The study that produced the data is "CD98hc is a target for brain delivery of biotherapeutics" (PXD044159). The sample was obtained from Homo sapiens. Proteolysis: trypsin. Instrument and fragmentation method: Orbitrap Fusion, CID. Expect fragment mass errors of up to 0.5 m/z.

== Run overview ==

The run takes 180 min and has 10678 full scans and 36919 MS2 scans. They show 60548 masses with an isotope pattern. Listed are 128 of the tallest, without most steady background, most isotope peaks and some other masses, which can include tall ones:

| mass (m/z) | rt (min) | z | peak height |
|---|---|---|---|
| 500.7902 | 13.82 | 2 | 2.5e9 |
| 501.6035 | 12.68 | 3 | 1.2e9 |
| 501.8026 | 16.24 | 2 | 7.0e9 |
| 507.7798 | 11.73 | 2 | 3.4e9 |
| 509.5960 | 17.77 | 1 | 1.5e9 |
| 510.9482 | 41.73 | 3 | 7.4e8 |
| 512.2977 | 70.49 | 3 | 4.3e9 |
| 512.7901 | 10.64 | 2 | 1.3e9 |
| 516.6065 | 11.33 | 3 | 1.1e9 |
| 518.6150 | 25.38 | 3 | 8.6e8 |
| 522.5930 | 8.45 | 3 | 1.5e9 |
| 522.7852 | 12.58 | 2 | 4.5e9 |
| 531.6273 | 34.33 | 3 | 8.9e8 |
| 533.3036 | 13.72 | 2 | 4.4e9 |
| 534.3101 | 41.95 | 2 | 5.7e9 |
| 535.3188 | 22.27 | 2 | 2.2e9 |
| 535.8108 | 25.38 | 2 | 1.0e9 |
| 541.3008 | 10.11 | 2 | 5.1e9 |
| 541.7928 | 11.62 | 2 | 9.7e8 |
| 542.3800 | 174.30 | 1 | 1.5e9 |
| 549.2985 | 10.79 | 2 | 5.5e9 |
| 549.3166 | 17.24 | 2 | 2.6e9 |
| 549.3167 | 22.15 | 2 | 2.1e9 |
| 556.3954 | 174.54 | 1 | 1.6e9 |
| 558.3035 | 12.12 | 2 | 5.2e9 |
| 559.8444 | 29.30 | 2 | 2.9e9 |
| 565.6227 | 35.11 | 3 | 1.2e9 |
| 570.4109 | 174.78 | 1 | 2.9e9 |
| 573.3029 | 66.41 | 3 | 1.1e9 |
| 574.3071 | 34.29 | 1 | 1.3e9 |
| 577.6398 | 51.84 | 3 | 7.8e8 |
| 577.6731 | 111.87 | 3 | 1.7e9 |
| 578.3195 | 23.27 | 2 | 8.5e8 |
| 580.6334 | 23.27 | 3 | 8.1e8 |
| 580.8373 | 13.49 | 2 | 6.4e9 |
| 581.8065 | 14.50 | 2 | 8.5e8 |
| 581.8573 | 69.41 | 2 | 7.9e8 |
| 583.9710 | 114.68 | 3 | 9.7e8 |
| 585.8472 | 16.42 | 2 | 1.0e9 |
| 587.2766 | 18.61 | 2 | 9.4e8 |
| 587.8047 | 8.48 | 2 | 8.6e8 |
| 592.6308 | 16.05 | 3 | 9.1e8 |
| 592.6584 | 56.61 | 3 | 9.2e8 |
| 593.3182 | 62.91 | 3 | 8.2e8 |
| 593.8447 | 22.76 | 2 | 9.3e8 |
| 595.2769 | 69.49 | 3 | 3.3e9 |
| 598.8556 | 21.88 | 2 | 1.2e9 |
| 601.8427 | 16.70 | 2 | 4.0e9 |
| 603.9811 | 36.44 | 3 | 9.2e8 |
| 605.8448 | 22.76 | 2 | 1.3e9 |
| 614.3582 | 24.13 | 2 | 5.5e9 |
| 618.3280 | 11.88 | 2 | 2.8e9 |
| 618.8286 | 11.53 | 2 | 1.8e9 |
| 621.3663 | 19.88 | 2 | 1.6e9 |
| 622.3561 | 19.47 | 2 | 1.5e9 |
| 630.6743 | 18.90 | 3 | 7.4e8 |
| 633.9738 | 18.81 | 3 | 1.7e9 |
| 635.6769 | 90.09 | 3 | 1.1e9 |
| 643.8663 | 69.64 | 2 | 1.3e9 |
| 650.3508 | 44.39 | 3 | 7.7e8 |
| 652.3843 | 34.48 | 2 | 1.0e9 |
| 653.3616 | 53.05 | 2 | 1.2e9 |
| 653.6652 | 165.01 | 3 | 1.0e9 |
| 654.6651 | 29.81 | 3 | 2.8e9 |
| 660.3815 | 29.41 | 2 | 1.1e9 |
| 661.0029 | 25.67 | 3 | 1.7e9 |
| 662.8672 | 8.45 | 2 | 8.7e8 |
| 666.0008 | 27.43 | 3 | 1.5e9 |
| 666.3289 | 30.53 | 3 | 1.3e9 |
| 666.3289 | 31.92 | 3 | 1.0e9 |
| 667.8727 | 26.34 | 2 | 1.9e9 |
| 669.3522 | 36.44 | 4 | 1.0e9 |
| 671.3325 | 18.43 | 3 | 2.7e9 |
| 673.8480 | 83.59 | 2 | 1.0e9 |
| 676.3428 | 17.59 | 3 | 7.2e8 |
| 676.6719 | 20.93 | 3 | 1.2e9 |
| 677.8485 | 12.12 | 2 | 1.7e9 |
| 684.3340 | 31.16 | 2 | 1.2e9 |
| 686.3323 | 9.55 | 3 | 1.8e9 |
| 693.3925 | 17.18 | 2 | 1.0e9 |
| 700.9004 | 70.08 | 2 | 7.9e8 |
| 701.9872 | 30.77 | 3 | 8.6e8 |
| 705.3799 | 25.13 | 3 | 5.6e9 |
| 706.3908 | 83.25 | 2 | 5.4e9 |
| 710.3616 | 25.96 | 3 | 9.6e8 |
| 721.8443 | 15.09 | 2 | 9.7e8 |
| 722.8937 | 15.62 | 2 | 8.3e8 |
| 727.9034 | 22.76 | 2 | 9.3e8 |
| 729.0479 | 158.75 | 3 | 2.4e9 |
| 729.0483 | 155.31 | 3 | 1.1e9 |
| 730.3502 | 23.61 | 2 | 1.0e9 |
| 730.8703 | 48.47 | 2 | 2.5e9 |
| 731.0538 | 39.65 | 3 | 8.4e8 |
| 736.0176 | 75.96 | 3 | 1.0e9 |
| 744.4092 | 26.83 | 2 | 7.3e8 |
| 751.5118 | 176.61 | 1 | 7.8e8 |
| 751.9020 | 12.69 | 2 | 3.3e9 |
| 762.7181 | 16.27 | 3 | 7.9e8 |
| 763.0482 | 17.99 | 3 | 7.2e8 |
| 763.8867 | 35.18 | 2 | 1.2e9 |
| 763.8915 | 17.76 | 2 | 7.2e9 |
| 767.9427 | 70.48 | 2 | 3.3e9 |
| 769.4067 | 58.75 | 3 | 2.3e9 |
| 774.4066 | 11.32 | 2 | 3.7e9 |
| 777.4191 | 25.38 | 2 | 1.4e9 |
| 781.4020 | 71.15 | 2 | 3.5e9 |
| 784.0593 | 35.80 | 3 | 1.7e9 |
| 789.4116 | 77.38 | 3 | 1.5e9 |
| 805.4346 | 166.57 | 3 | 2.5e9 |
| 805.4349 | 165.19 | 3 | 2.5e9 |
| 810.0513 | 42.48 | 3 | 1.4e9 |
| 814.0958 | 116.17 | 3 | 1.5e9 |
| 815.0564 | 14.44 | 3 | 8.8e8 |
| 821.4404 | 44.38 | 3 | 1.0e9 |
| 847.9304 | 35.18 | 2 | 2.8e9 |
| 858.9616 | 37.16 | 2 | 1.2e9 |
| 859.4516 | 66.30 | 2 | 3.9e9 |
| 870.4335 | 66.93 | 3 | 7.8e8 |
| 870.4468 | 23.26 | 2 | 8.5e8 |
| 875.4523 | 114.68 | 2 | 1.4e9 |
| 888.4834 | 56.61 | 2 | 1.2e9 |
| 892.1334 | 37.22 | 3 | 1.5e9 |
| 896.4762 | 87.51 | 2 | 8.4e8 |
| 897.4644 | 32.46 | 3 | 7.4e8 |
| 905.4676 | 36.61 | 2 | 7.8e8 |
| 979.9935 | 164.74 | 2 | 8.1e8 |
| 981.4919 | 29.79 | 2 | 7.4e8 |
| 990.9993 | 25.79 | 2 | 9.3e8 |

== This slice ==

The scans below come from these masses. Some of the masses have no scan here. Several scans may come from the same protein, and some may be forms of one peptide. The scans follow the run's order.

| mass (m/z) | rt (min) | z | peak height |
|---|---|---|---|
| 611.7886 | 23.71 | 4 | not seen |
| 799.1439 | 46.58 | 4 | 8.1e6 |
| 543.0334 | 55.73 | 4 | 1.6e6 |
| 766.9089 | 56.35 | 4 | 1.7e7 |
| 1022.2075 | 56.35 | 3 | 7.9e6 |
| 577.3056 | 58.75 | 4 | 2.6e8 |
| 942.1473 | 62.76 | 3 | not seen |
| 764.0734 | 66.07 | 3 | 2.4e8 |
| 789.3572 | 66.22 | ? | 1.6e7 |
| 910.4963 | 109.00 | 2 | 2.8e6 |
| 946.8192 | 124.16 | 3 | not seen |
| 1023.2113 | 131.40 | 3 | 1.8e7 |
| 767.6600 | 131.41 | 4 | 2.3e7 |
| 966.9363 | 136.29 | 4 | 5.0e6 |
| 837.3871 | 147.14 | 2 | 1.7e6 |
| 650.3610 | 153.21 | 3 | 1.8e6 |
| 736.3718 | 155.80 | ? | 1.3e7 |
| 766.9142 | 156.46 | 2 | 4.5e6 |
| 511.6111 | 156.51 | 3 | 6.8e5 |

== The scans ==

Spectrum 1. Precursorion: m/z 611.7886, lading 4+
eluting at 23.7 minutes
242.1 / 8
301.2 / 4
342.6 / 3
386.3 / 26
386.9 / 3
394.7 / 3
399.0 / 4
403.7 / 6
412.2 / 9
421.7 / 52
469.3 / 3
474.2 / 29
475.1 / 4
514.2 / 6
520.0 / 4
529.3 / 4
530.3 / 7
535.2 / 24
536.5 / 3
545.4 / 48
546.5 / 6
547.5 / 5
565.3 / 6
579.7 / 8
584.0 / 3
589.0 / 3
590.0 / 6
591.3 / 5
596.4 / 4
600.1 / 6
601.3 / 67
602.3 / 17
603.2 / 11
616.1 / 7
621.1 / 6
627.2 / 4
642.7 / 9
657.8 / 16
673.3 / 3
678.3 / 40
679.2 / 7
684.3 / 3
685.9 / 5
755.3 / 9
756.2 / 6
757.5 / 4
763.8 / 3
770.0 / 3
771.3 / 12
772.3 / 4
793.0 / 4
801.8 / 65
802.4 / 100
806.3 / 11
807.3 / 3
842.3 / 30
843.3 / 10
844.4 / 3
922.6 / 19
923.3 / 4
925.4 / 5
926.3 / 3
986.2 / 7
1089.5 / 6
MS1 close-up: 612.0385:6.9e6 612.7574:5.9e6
Fragment assignments: 474.2 y4, 806.3 y7, 1089.5 y10, 545.4 y10^2+, 673.3 y13^2+, 801.8 y16^2+, 922.6 y19^2+, 530.3 b4, 601.3 b5, 771.3 b7, 386.3 b7^2+, 842.3 b8, 421.7 b8^2+, 642.7 b13^2+, 678.3 y6 or b14^2+, 475.1 y4 iso1, 602.3 b5 iso1, 772.3 b7 iso1, 807.3 y7 iso1, 843.3 b8 iso1
Leading candidate: (tmt)-GDAGAP(ox)GAP(ox)GSQGAP(ox)GLQGM(ox)P(ox)GER 40%

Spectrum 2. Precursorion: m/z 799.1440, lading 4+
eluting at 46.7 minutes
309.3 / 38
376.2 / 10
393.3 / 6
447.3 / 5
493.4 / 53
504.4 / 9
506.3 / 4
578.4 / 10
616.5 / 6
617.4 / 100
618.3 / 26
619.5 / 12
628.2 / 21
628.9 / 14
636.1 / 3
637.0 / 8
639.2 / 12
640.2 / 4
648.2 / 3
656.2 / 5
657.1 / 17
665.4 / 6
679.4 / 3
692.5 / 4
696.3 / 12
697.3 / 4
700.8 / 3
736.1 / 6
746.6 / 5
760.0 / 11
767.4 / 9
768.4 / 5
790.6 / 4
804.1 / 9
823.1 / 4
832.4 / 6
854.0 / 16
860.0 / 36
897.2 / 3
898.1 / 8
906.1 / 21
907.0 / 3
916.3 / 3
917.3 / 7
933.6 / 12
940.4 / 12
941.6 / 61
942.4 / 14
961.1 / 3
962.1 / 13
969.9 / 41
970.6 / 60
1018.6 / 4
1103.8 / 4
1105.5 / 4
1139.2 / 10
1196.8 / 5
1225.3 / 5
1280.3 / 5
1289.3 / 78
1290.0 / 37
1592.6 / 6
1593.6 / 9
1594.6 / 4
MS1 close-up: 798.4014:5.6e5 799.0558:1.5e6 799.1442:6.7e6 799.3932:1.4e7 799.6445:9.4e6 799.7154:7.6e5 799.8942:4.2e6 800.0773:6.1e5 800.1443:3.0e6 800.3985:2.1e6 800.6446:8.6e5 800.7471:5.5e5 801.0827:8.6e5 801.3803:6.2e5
Fragment assignments: 376.2 y1, 447.3 y2, 504.4 y3, 617.4 y4, 309.3 y4^2+, 657.1 y12^2+, 692.5 y13^2+, 493.4 b8^2+, 578.4 b10^2+, 804.1 b15^2+, 832.4 b16^2+, 906.1 b17^2+, 941.6 b18^2+, 1018.6 b20^2+, 1103.8 b22^2+, 1139.2 b23^2+, 1196.8 b24^2+, 1225.3 b25^2+, 1289.3 b26^2+, 961.1 b19-H2O^2+, 1280.3 b26-H2O^2+, 969.9 b19^2+ or y29^3+, 618.3 y4 iso1
Leading candidate: (tmt)-GAP(ox)GDRGEP(ox)GP(ox)P(ox)GPAGFAGPP(ox)GADGQP(ox)GAK(tmt) 55% / (tmt)-GAP(ox)GDRGEP(ox)GPP(ox)GP(ox)AGFAGPP(ox)GADGQP(ox)GAK(tmt) 20%

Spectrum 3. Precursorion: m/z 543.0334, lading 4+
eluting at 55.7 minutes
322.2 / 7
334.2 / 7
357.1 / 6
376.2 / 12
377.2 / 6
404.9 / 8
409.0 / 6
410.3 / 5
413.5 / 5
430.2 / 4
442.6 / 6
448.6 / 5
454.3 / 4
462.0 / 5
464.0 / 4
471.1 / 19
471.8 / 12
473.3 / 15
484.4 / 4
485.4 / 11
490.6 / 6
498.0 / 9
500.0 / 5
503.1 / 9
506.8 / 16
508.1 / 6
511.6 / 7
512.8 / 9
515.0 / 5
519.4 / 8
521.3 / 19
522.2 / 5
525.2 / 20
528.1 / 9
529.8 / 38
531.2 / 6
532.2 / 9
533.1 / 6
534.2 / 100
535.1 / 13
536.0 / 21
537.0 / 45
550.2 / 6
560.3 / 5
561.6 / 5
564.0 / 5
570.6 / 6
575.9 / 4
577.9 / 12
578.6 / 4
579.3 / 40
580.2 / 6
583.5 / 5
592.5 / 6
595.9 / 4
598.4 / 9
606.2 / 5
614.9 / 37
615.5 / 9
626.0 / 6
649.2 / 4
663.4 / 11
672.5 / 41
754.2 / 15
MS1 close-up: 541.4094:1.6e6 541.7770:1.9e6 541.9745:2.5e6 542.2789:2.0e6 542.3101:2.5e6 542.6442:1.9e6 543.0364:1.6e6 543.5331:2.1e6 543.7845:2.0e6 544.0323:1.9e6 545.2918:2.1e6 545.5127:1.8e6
Fragment assignments: 376.2 y1, 485.4 y6^2+, 536.0 y7^2+, 579.3 y8^2+, 614.9 y9^2+, 672.5 y10^2+, 754.2 y11^2+, 503.1 y11^3+, 663.4 b6, 471.1 b8^2+, 506.8 b9^2+, 528.1 b14^3+, 532.2 b5-NH3, 498.0 b9-H2O^2+, 521.3 a5
Leading candidate: QHAVINYDASTDEHLVK(tmt) 99%

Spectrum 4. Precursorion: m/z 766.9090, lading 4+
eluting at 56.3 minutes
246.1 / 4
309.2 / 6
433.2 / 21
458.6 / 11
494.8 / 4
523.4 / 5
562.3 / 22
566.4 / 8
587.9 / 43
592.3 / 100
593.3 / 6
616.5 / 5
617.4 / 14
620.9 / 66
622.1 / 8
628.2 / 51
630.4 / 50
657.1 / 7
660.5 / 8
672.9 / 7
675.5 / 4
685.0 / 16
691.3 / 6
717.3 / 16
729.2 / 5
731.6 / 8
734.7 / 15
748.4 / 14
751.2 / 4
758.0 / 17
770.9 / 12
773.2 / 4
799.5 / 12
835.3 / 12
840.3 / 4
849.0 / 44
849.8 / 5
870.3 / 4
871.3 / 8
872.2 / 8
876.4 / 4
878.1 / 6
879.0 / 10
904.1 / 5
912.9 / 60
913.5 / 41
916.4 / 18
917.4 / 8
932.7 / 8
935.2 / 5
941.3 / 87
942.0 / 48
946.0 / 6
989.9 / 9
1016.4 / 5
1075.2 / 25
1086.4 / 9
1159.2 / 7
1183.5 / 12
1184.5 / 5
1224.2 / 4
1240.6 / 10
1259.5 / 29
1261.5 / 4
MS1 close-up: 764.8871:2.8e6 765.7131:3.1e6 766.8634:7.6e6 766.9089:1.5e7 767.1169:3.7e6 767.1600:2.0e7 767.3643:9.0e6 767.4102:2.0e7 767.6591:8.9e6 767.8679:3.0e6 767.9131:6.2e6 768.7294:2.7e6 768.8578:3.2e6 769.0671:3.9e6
Fragment assignments: -
Leading candidate: no reliable match

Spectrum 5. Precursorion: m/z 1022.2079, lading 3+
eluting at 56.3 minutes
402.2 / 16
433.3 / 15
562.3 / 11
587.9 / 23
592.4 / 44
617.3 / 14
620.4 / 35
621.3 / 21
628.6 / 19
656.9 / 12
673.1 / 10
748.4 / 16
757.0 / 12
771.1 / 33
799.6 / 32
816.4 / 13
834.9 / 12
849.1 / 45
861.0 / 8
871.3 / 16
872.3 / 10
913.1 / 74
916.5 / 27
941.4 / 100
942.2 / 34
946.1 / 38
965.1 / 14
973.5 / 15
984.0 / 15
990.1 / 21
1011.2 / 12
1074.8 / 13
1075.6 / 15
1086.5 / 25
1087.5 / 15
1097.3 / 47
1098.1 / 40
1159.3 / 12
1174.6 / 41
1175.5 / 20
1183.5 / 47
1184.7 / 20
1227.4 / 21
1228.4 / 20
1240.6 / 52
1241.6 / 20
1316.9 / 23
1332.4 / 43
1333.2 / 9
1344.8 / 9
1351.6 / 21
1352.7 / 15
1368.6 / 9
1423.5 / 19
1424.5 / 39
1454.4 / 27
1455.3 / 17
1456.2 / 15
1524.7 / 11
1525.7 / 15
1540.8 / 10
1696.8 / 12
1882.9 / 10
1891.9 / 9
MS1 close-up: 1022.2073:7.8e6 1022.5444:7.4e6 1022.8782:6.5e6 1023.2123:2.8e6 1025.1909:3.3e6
Fragment assignments: 433.3 y2, 562.3 y3, 748.4 y5, 916.5 y7, 973.5 y8, 1086.5 y9, 1183.5 y10, 592.4 y10^2+, 1240.6 y11, 1368.6 y12, 1524.7 y14, 861.0 y16^2+, 946.1 y18^2+, 1332.4 y24^2+, 402.2 b2, 1174.6 b8, 587.9 b8^2+, 673.1 b10^2+, 1540.8 b12, 771.1 b12^2+, 799.6 b13^2+, 1696.8 b14, 849.1 b14^2+, 913.1 b15^2+, 941.4 b16^2+, 990.1 b17^2+, 1074.8 b19^2+, 1159.3 b21^2+, 1316.9 b24^2+, 1351.6 y12-NH3, 1087.5 y9 iso1, 1175.5 b8 iso1, 1184.7 y10 iso1, 1241.6 y11 iso1, 1352.7 y12-NH3 iso1
Leading candidate: (tmt)-GDTGAK(tmt)GEP(ox)GPVGVQGPP(ox)GPAGEEGK(tmt) 70%

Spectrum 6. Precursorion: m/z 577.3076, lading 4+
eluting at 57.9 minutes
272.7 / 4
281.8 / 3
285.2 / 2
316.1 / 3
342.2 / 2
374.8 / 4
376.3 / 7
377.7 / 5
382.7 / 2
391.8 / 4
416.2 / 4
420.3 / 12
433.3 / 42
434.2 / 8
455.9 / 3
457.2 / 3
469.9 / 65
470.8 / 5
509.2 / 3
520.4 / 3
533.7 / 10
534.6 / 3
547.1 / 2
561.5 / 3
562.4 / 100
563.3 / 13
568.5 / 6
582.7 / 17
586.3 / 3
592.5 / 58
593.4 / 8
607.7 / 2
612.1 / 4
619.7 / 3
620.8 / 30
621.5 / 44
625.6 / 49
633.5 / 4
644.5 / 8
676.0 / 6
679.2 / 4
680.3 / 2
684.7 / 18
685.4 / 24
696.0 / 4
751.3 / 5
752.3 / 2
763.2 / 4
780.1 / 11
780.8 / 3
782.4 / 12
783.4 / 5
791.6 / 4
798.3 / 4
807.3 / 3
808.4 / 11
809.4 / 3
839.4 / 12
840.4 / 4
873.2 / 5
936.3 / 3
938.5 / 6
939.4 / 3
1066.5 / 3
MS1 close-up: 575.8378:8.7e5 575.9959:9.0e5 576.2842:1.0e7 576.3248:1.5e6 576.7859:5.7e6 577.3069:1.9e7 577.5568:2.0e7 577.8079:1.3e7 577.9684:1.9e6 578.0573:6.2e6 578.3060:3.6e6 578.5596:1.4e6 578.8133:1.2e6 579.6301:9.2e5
Fragment assignments: 376.3 y1, 433.3 y2, 592.5 y10^2+, 620.8 y11^2+, 684.7 y12^2+, 586.3 b4, 782.4 b6, 839.4 b7, 420.3 b7^2+, 938.5 b8, 469.9 b8^2+, 1066.5 b9, 533.7 b9^2+, 780.1 b15^2+, 808.4 b16^2+, 562.4 b10^2+ or y3, 434.2 y2 iso1, 783.4 b6 iso1, 840.4 b7 iso1, 939.4 b8 iso1
Leading candidate: (tmt)-GEP(ox)GPVGVQGPP(ox)GPAGEEGK(tmt) 65%

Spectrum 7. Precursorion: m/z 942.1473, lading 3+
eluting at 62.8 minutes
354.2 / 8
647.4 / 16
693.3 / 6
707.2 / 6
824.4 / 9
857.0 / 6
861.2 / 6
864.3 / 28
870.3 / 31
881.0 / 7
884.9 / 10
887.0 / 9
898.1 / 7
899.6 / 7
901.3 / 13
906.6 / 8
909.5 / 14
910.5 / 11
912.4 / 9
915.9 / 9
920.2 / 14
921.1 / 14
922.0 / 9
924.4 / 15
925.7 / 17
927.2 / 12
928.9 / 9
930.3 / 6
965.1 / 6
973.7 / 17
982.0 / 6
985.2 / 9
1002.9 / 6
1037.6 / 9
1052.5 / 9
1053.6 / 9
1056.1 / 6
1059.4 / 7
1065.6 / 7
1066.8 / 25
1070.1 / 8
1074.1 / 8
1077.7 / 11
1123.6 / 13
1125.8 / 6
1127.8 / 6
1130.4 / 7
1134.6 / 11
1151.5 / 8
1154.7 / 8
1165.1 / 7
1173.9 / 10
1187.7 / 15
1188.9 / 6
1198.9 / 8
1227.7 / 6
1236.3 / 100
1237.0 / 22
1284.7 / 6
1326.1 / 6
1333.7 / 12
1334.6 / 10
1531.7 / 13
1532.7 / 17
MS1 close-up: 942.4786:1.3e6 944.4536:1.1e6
Fragment assignments: 707.2 y7, 1052.5 y10, 1333.7 y13, 1531.7 y15, 973.7 y17^2+, 1066.8 y19^2+, 1187.7 y21^2+, 1236.3 y22^2+, 870.3 y23^3+, 693.3 b6, 647.4 b10^2+, 887.0 b15^2+, 930.3 b16^2+, 1059.4 b18^2+, 1334.6 y13 iso1
Leading candidate: TDHPEIGEGK(tmt)PTPALSEEASSSSIR 99%

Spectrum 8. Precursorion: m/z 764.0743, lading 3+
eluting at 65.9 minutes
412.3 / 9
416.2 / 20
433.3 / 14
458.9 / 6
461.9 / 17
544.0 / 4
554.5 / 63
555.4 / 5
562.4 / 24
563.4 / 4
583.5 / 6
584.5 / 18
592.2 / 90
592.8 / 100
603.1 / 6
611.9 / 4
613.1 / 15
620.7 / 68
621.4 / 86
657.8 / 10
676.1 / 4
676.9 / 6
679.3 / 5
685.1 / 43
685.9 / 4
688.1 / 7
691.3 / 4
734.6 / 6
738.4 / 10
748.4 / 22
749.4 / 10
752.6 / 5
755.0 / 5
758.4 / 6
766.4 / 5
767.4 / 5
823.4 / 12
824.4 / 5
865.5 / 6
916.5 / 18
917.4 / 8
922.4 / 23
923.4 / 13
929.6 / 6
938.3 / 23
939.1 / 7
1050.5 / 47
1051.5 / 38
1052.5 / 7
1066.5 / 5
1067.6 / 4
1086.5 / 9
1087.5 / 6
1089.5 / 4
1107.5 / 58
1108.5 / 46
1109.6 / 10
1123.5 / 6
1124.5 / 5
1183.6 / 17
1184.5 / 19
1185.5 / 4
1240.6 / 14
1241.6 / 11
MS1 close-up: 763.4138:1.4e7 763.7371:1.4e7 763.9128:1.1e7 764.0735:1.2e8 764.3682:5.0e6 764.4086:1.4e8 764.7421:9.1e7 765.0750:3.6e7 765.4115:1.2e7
Fragment assignments: 433.3 y2, 562.4 y3, 691.3 y4, 748.4 y5, 916.5 y7, 458.9 y7^2+, 1086.5 y9, 1183.6 y10, 592.2 y10^2+, 1240.6 y11, 620.7 y11^2+, 685.1 y12^2+, 938.3 y18^2+, 416.2 b2, 766.4 b6, 823.4 b7, 412.3 b7^2+, 922.4 b8, 461.9 b8^2+, 1050.5 b9, 1107.5 b10, 554.5 b10^2+, 738.4 a6, 563.4 y3 iso1, 749.4 y5 iso1, 824.4 b7 iso1, 917.4 y7 iso1, 923.4 b8 iso1, 1051.5 b9 iso1, 1087.5 y9 iso1, 1108.5 b10 iso1, 1241.6 y11 iso1
Leading candidate: (tmt)-GEPGPVGVQGPP(ox)GPAGEEGK(tmt) 70%

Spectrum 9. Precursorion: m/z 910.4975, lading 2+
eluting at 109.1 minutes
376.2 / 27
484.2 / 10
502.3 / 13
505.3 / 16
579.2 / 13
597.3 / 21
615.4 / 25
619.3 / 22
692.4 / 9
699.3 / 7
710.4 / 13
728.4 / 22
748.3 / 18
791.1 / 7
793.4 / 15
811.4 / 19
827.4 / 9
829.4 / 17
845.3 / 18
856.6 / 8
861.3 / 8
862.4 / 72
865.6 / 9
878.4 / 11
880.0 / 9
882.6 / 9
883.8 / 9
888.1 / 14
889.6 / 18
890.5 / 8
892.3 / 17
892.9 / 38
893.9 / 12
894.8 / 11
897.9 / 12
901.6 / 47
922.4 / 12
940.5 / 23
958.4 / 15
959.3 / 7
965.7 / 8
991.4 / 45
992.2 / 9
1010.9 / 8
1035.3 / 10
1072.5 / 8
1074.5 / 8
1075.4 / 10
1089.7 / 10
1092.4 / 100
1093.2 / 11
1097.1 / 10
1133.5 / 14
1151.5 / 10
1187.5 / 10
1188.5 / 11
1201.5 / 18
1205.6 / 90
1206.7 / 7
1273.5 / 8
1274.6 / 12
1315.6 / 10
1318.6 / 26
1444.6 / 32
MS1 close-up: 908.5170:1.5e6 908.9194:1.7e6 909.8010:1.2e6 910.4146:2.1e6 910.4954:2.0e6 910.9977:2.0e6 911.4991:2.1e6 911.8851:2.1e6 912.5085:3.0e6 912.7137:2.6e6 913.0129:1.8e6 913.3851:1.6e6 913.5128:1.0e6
Fragment assignments: 376.2 y1, 505.3 y2, 619.3 y3, 748.3 y4, 862.4 y5, 991.4 y6, 1092.4 y7, 1205.6 y8, 1318.6 y9, 502.3 b5, 615.4 b6, 728.4 b7, 829.4 b8, 958.4 b9, 1072.5 b10, 1201.5 b11, 1315.6 b12, 1444.6 b13, 845.3 y5-NH3, 1074.5 y7-H2O, 1188.5 y8-NH3, 484.2 b5-H2O, 597.3 b6-H2O, 710.4 b7-H2O, 811.4 b8-H2O, 940.5 b9-H2O, 901.6 precursor-H2O^2+, 959.3 b9 iso1, 1206.7 y8 iso1
Leading candidate: TSSLLILTENENEK(tmt) 99%

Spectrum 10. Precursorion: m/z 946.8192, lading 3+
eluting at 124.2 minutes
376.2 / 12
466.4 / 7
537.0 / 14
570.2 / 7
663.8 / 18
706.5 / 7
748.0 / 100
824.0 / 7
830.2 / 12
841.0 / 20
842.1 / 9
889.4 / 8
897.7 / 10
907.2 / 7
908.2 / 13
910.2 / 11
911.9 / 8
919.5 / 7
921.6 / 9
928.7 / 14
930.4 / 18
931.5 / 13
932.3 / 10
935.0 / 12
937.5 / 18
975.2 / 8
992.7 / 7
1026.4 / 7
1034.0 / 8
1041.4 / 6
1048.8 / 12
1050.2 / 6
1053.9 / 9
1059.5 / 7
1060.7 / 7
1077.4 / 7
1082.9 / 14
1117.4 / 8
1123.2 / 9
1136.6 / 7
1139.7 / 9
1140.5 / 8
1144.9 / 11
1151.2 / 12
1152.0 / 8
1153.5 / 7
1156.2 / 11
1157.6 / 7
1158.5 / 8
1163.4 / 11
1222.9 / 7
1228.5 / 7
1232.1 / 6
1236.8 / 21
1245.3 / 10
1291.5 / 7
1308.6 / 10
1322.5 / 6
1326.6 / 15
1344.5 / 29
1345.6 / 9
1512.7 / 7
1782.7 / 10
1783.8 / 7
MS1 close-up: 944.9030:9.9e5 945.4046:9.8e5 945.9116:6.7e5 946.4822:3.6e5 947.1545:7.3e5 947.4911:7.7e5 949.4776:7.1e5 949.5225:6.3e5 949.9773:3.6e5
Fragment assignments: 376.2 y1, 931.5 y6, 466.4 y6^2+, 1059.5 y7, 897.7 y15^2+, 1034.0 y18^2+, 1245.3 b14, 1344.5 b15, 1512.7 b17, 1232.1 b26^2+, 1041.4 y7-H2O, 1308.6 y10-H2O, 1060.7 y19-H2O^2+, 1123.2 b24-H2O^2+, 1222.9 b26-H2O^2+, 663.8 y10^2+ or b15-H2O^2+, 748.0 y12^2+ or b17-H2O^2+, 841.0 y14^2+ or b19^2+, 1326.6 b15-H2O or y10, 1345.6 b15 iso1
Leading candidate: GDTPASATAGDTLSVPAPAVQPEESLK(tmt) 90%

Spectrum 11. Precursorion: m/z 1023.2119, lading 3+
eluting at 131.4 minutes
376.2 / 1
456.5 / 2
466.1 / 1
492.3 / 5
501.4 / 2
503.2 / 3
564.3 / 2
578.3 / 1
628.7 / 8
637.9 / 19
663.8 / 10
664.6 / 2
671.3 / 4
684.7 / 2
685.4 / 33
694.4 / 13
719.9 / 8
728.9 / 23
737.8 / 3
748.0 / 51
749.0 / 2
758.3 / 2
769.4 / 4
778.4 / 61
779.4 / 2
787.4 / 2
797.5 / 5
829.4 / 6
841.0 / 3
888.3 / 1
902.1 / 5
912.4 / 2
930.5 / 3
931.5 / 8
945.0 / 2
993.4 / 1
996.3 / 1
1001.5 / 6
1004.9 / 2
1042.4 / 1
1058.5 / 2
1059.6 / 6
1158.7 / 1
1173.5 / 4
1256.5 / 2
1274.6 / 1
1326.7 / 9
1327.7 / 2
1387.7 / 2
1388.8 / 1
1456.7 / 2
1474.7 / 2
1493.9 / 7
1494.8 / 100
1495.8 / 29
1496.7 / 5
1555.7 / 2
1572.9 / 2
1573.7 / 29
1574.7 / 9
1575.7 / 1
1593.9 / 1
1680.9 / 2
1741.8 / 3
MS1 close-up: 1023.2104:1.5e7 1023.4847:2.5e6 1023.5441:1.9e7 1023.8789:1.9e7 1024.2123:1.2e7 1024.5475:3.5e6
Compared with scan 10, the neutral mass is about 229.18 Da heavier. Recurring here: scan 10's y1, y6 and y7. Shifted by that mass: scan 10's b14 to 1474.7, b15 to 1573.7, b17 to 1741.8.
Fragment assignments: 376.2 y1, 931.5 y6, 1059.6 y7, 1326.7 y10, 663.8 y10^2+, 1494.8 y12, 748.0 y12^2+, 1593.9 y13, 797.5 y13^2+, 1680.9 y14, 841.0 y14^2+, 503.2 b3, 671.3 b5, 758.3 b6, 829.4 b7, 930.5 b8, 1001.5 b9, 1058.5 b10, 1173.5 b11, 1274.6 b12, 637.9 b12^2+, 1387.7 b13, 694.4 b13^2+, 1474.7 b14, 737.8 b14^2+, 1573.7 b15, 787.4 b15^2+, 1741.8 b17, 685.4 b13-H2O^2+, 1456.7 b14-H2O, 728.9 b14-H2O^2+, 1555.7 b15-H2O, 778.4 b15-H2O^2+, 1327.7 y10 iso1, 1388.8 b13 iso1, 1495.8 y12 iso1, 1574.7 b15 iso1
Leading candidate: (tmt)-GDTPASATAGDTLSVPAPAVQPEESLK(tmt) 99%

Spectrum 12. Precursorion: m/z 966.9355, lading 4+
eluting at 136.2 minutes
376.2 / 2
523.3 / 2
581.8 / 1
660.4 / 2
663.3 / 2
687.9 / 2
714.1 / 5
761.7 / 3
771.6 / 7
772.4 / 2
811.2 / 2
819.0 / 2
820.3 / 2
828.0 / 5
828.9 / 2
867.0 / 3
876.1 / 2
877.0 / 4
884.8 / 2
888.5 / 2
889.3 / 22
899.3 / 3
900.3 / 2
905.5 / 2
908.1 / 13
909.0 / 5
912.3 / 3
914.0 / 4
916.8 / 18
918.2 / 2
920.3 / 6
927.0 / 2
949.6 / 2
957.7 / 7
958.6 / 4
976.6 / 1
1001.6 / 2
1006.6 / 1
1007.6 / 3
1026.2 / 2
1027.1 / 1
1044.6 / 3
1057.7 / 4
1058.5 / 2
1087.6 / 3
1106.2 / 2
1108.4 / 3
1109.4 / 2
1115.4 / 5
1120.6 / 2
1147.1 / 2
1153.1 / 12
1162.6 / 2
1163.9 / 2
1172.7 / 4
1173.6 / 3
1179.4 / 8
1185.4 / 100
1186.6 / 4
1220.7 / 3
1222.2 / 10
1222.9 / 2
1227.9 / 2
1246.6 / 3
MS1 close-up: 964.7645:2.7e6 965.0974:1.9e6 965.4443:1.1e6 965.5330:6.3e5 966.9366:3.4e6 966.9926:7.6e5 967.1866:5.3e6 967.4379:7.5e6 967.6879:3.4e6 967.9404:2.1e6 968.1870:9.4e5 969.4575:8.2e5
Fragment assignments: 523.3 y2, 908.1 y12^2+, 1057.7 y15^2+, 1172.7 y17^2+, 1108.4 b10, 927.0 b16^2+, 1109.4 b10 iso1
Leading candidate: SPQPPVEEEDEHFDDTVVC(cam)LDTYNC(cam)DLHFK(tmt) 99%

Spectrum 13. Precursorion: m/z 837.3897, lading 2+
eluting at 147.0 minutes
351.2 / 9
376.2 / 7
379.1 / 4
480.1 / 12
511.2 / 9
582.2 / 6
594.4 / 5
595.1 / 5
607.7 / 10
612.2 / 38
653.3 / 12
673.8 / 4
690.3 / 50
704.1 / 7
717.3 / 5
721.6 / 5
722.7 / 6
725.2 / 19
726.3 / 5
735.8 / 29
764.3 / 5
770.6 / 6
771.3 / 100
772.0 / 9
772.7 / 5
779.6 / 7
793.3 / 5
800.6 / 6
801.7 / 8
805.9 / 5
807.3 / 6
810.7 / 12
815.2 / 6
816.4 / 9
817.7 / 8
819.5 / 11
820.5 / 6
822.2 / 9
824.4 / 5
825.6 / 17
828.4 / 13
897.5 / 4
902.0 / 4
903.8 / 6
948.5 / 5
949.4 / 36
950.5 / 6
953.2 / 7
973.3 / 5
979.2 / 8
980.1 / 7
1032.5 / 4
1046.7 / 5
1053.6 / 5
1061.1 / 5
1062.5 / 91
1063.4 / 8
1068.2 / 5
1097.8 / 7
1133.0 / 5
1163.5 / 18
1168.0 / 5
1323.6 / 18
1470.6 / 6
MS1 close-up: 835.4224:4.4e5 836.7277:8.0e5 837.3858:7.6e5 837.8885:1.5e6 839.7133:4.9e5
Fragment assignments: 351.2 y3, 511.2 y4, 612.2 y5, 725.2 y6, 824.4 y7, 949.4 b6, 1062.5 b7, 1163.5 b8, 1323.6 b9, 1470.6 b10, 807.3 y7-NH3, 717.3 b4-H2O, 822.2 a5, 828.4 precursor-H2O^2+, 726.3 y6 iso1, 950.5 b6 iso1, 1063.4 b7 iso1
Leading candidate: (tmt)-FDENDVITC(cam)FAN 99%

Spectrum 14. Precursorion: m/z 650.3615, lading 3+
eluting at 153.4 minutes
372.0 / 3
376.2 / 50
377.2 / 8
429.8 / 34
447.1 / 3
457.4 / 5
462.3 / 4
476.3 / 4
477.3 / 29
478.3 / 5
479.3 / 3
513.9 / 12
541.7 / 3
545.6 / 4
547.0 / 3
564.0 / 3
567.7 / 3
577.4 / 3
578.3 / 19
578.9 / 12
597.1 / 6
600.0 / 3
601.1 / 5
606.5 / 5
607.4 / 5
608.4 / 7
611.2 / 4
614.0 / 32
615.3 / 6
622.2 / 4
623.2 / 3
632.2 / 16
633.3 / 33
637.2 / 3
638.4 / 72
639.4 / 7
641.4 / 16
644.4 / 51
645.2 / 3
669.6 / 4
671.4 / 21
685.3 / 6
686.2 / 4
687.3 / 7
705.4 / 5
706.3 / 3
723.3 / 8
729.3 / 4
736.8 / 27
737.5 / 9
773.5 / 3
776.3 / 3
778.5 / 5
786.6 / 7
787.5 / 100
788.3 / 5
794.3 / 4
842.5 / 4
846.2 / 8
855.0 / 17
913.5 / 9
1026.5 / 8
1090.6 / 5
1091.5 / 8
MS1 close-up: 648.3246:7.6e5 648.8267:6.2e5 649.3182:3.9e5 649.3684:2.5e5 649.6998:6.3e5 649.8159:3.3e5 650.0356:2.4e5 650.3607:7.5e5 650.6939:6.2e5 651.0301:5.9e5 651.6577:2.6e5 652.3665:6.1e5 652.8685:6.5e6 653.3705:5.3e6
Fragment assignments: 376.2 y1, 477.3 y2, 608.4 y3, 723.3 y4, 462.3 y6^2+, 729.3 b4, 842.5 b5, 913.5 b6, 1026.5 b7, 513.9 b7^2+, 578.3 b8^2+, 614.0 b9^2+, 671.4 b10^2+, 736.8 b11^2+, 787.5 b12^2+, 776.3 y5-H2O, 644.4 precursor-H2O^3+, 377.2 y1 iso1, 478.3 y2 iso1
Leading candidate: (tmt)-EEQILALEADMTK(tmt) 99%

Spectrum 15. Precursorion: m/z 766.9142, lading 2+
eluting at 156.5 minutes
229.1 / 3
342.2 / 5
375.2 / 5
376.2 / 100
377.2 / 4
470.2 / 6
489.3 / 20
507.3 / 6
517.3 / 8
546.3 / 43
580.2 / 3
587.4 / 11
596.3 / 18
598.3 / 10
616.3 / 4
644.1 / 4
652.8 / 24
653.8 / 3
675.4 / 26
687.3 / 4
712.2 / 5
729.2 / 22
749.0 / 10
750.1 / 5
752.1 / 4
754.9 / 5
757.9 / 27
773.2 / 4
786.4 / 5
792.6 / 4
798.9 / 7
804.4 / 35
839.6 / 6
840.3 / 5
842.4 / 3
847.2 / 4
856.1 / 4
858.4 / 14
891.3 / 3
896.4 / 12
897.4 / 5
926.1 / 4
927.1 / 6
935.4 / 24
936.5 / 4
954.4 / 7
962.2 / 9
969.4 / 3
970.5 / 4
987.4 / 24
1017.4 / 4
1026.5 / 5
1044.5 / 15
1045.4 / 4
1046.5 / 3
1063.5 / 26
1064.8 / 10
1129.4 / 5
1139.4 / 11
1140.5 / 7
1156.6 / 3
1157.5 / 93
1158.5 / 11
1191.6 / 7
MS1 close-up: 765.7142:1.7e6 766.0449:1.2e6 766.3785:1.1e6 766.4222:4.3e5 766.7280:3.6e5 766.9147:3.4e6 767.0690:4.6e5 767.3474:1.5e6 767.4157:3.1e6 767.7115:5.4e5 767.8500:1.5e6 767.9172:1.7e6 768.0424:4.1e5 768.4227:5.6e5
Fragment assignments: 376.2 y1, 489.3 y2, 546.3 y3, 675.4 y4, 804.4 y5, 935.4 y6, 1063.5 y7, 1191.6 y8, 596.3 y8^2+, 652.8 y9^2+, 229.1 b2, 342.2 b3, 470.2 b4, 598.3 b5, 729.2 b6, 858.4 b7, 987.4 b8, 1044.5 b9, 1157.5 b10, 786.4 y5-H2O, 587.4 y8-H2O^2+, 580.2 b5-H2O, 712.2 b6-NH3, 840.3 b7-H2O, 969.4 b8-H2O, 1026.5 b9-H2O, 1139.4 b10-H2O, 757.9 precursor-H2O^2+, 377.2 y1 iso1, 936.5 y6 iso1, 1158.5 b10 iso1
Leading candidate: DLLQQMEEGLK(tmt) 99%

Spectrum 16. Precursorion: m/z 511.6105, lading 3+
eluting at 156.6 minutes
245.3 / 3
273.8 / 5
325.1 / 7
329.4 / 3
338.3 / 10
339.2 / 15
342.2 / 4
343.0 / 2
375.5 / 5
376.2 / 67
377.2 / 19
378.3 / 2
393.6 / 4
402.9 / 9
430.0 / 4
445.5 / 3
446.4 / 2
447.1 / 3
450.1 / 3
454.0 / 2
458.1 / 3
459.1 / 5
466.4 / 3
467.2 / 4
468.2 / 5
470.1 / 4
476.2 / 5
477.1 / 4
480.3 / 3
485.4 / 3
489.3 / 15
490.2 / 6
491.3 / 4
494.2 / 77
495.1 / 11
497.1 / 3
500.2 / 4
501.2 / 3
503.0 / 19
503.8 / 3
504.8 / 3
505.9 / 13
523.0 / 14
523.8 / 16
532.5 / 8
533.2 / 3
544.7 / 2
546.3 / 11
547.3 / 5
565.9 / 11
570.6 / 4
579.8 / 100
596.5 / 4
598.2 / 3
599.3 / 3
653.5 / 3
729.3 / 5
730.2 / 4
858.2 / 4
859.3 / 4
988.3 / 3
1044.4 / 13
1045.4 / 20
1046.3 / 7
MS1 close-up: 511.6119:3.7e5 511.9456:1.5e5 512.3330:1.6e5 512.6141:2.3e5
Same neutral mass as scan 15, at another charge and at about the same time. Shared peaks include that scan's b3, b4, b5, b6, b9, y1, y2 and y3.
Fragment assignments: 376.2 y1, 489.3 y2, 546.3 y3, 338.3 y4^2+, 402.9 y5^2+, 468.2 y6^2+, 342.2 b3, 470.1 b4, 598.2 b5, 729.3 b6, 494.2 b8^2+, 1044.4 b9, 523.0 b9^2+, 579.8 b10^2+, 505.9 precursor-H2O^3+, 377.2 y1 iso1, 490.2 y2 iso1, 547.3 y3 iso1
Leading candidate: DLLQQMEEGLK(tmt) 99%

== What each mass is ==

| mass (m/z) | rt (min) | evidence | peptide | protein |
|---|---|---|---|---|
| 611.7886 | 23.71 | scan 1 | (tmt)-GDAGAP(ox)GAP(ox)GSQGAP(ox)GLQGM(ox)P(ox)GER (only a guess) | COL1A1, if the peptide is right |
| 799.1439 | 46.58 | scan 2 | (tmt)-GAP(ox)GDRGEP(ox)GP(ox)P(ox)GPAGFAGPP(ox)GADGQP(ox)GAK(tmt) (uncertain) | COL1A1, if the peptide is right |
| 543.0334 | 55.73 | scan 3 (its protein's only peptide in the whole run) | QHAVINYDASTDEHLVK(tmt) | CEP170 (rests on one peptide) |
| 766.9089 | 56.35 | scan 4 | unknown | - |
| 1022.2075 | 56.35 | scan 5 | (tmt)-GDTGAK(tmt)GEP(ox)GPVGVQGPP(ox)GPAGEEGK(tmt) (uncertain) | COL1A1, if the peptide is right |
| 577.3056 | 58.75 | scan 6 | (tmt)-GEP(ox)GPVGVQGPP(ox)GPAGEEGK(tmt) (uncertain) | COL1A1, if the peptide is right |
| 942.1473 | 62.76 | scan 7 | TDHPEIGEGK(tmt)PTPALSEEASSSSIR | IMMT |
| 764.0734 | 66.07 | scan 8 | (tmt)-GEPGPVGVQGPP(ox)GPAGEEGK(tmt) (uncertain) | COL1A1, if the peptide is right |
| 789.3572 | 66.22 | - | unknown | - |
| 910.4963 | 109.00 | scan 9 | TSSLLILTENENEK(tmt) | CDC42BPB |
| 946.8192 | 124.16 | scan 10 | GDTPASATAGDTLSVPAPAVQPEESLK(tmt) | a variant or close relative of IMMT |
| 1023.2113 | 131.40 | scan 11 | (tmt)-GDTPASATAGDTLSVPAPAVQPEESLK(tmt) | a variant or close relative of IMMT |
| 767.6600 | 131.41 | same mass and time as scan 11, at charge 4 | (tmt)-GDTPASATAGDTLSVPAPAVQPEESLK(tmt) | a variant or close relative of IMMT |
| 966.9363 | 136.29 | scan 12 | SPQPPVEEEDEHFDDTVVC(cam)LDTYNC(cam)DLHFK(tmt) | HNRNPU |
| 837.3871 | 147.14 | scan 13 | (tmt)-FDENDVITC(cam)FAN | HNRNPU |
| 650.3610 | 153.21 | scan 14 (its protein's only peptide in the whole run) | (tmt)-EEQILALEADMTK(tmt) | AMOTL2 (rests on one peptide) |
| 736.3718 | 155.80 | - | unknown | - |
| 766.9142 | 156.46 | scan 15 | DLLQQMEEGLK(tmt) | LANCL2 |
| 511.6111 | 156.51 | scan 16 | DLLQQMEEGLK(tmt) | LANCL2 |

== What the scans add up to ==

- Scans 7, 10 and 11: 2 peptides of MICOS complex subunit MIC60 (IMMT, Q16891) or of its close relatives.
- Scans 12 and 13: 2 peptides of Heterogeneous nuclear ribonucleoprotein U (HNRNPU, Q00839). These scans cover residues 271-300 and 400-411 of its 825 residues.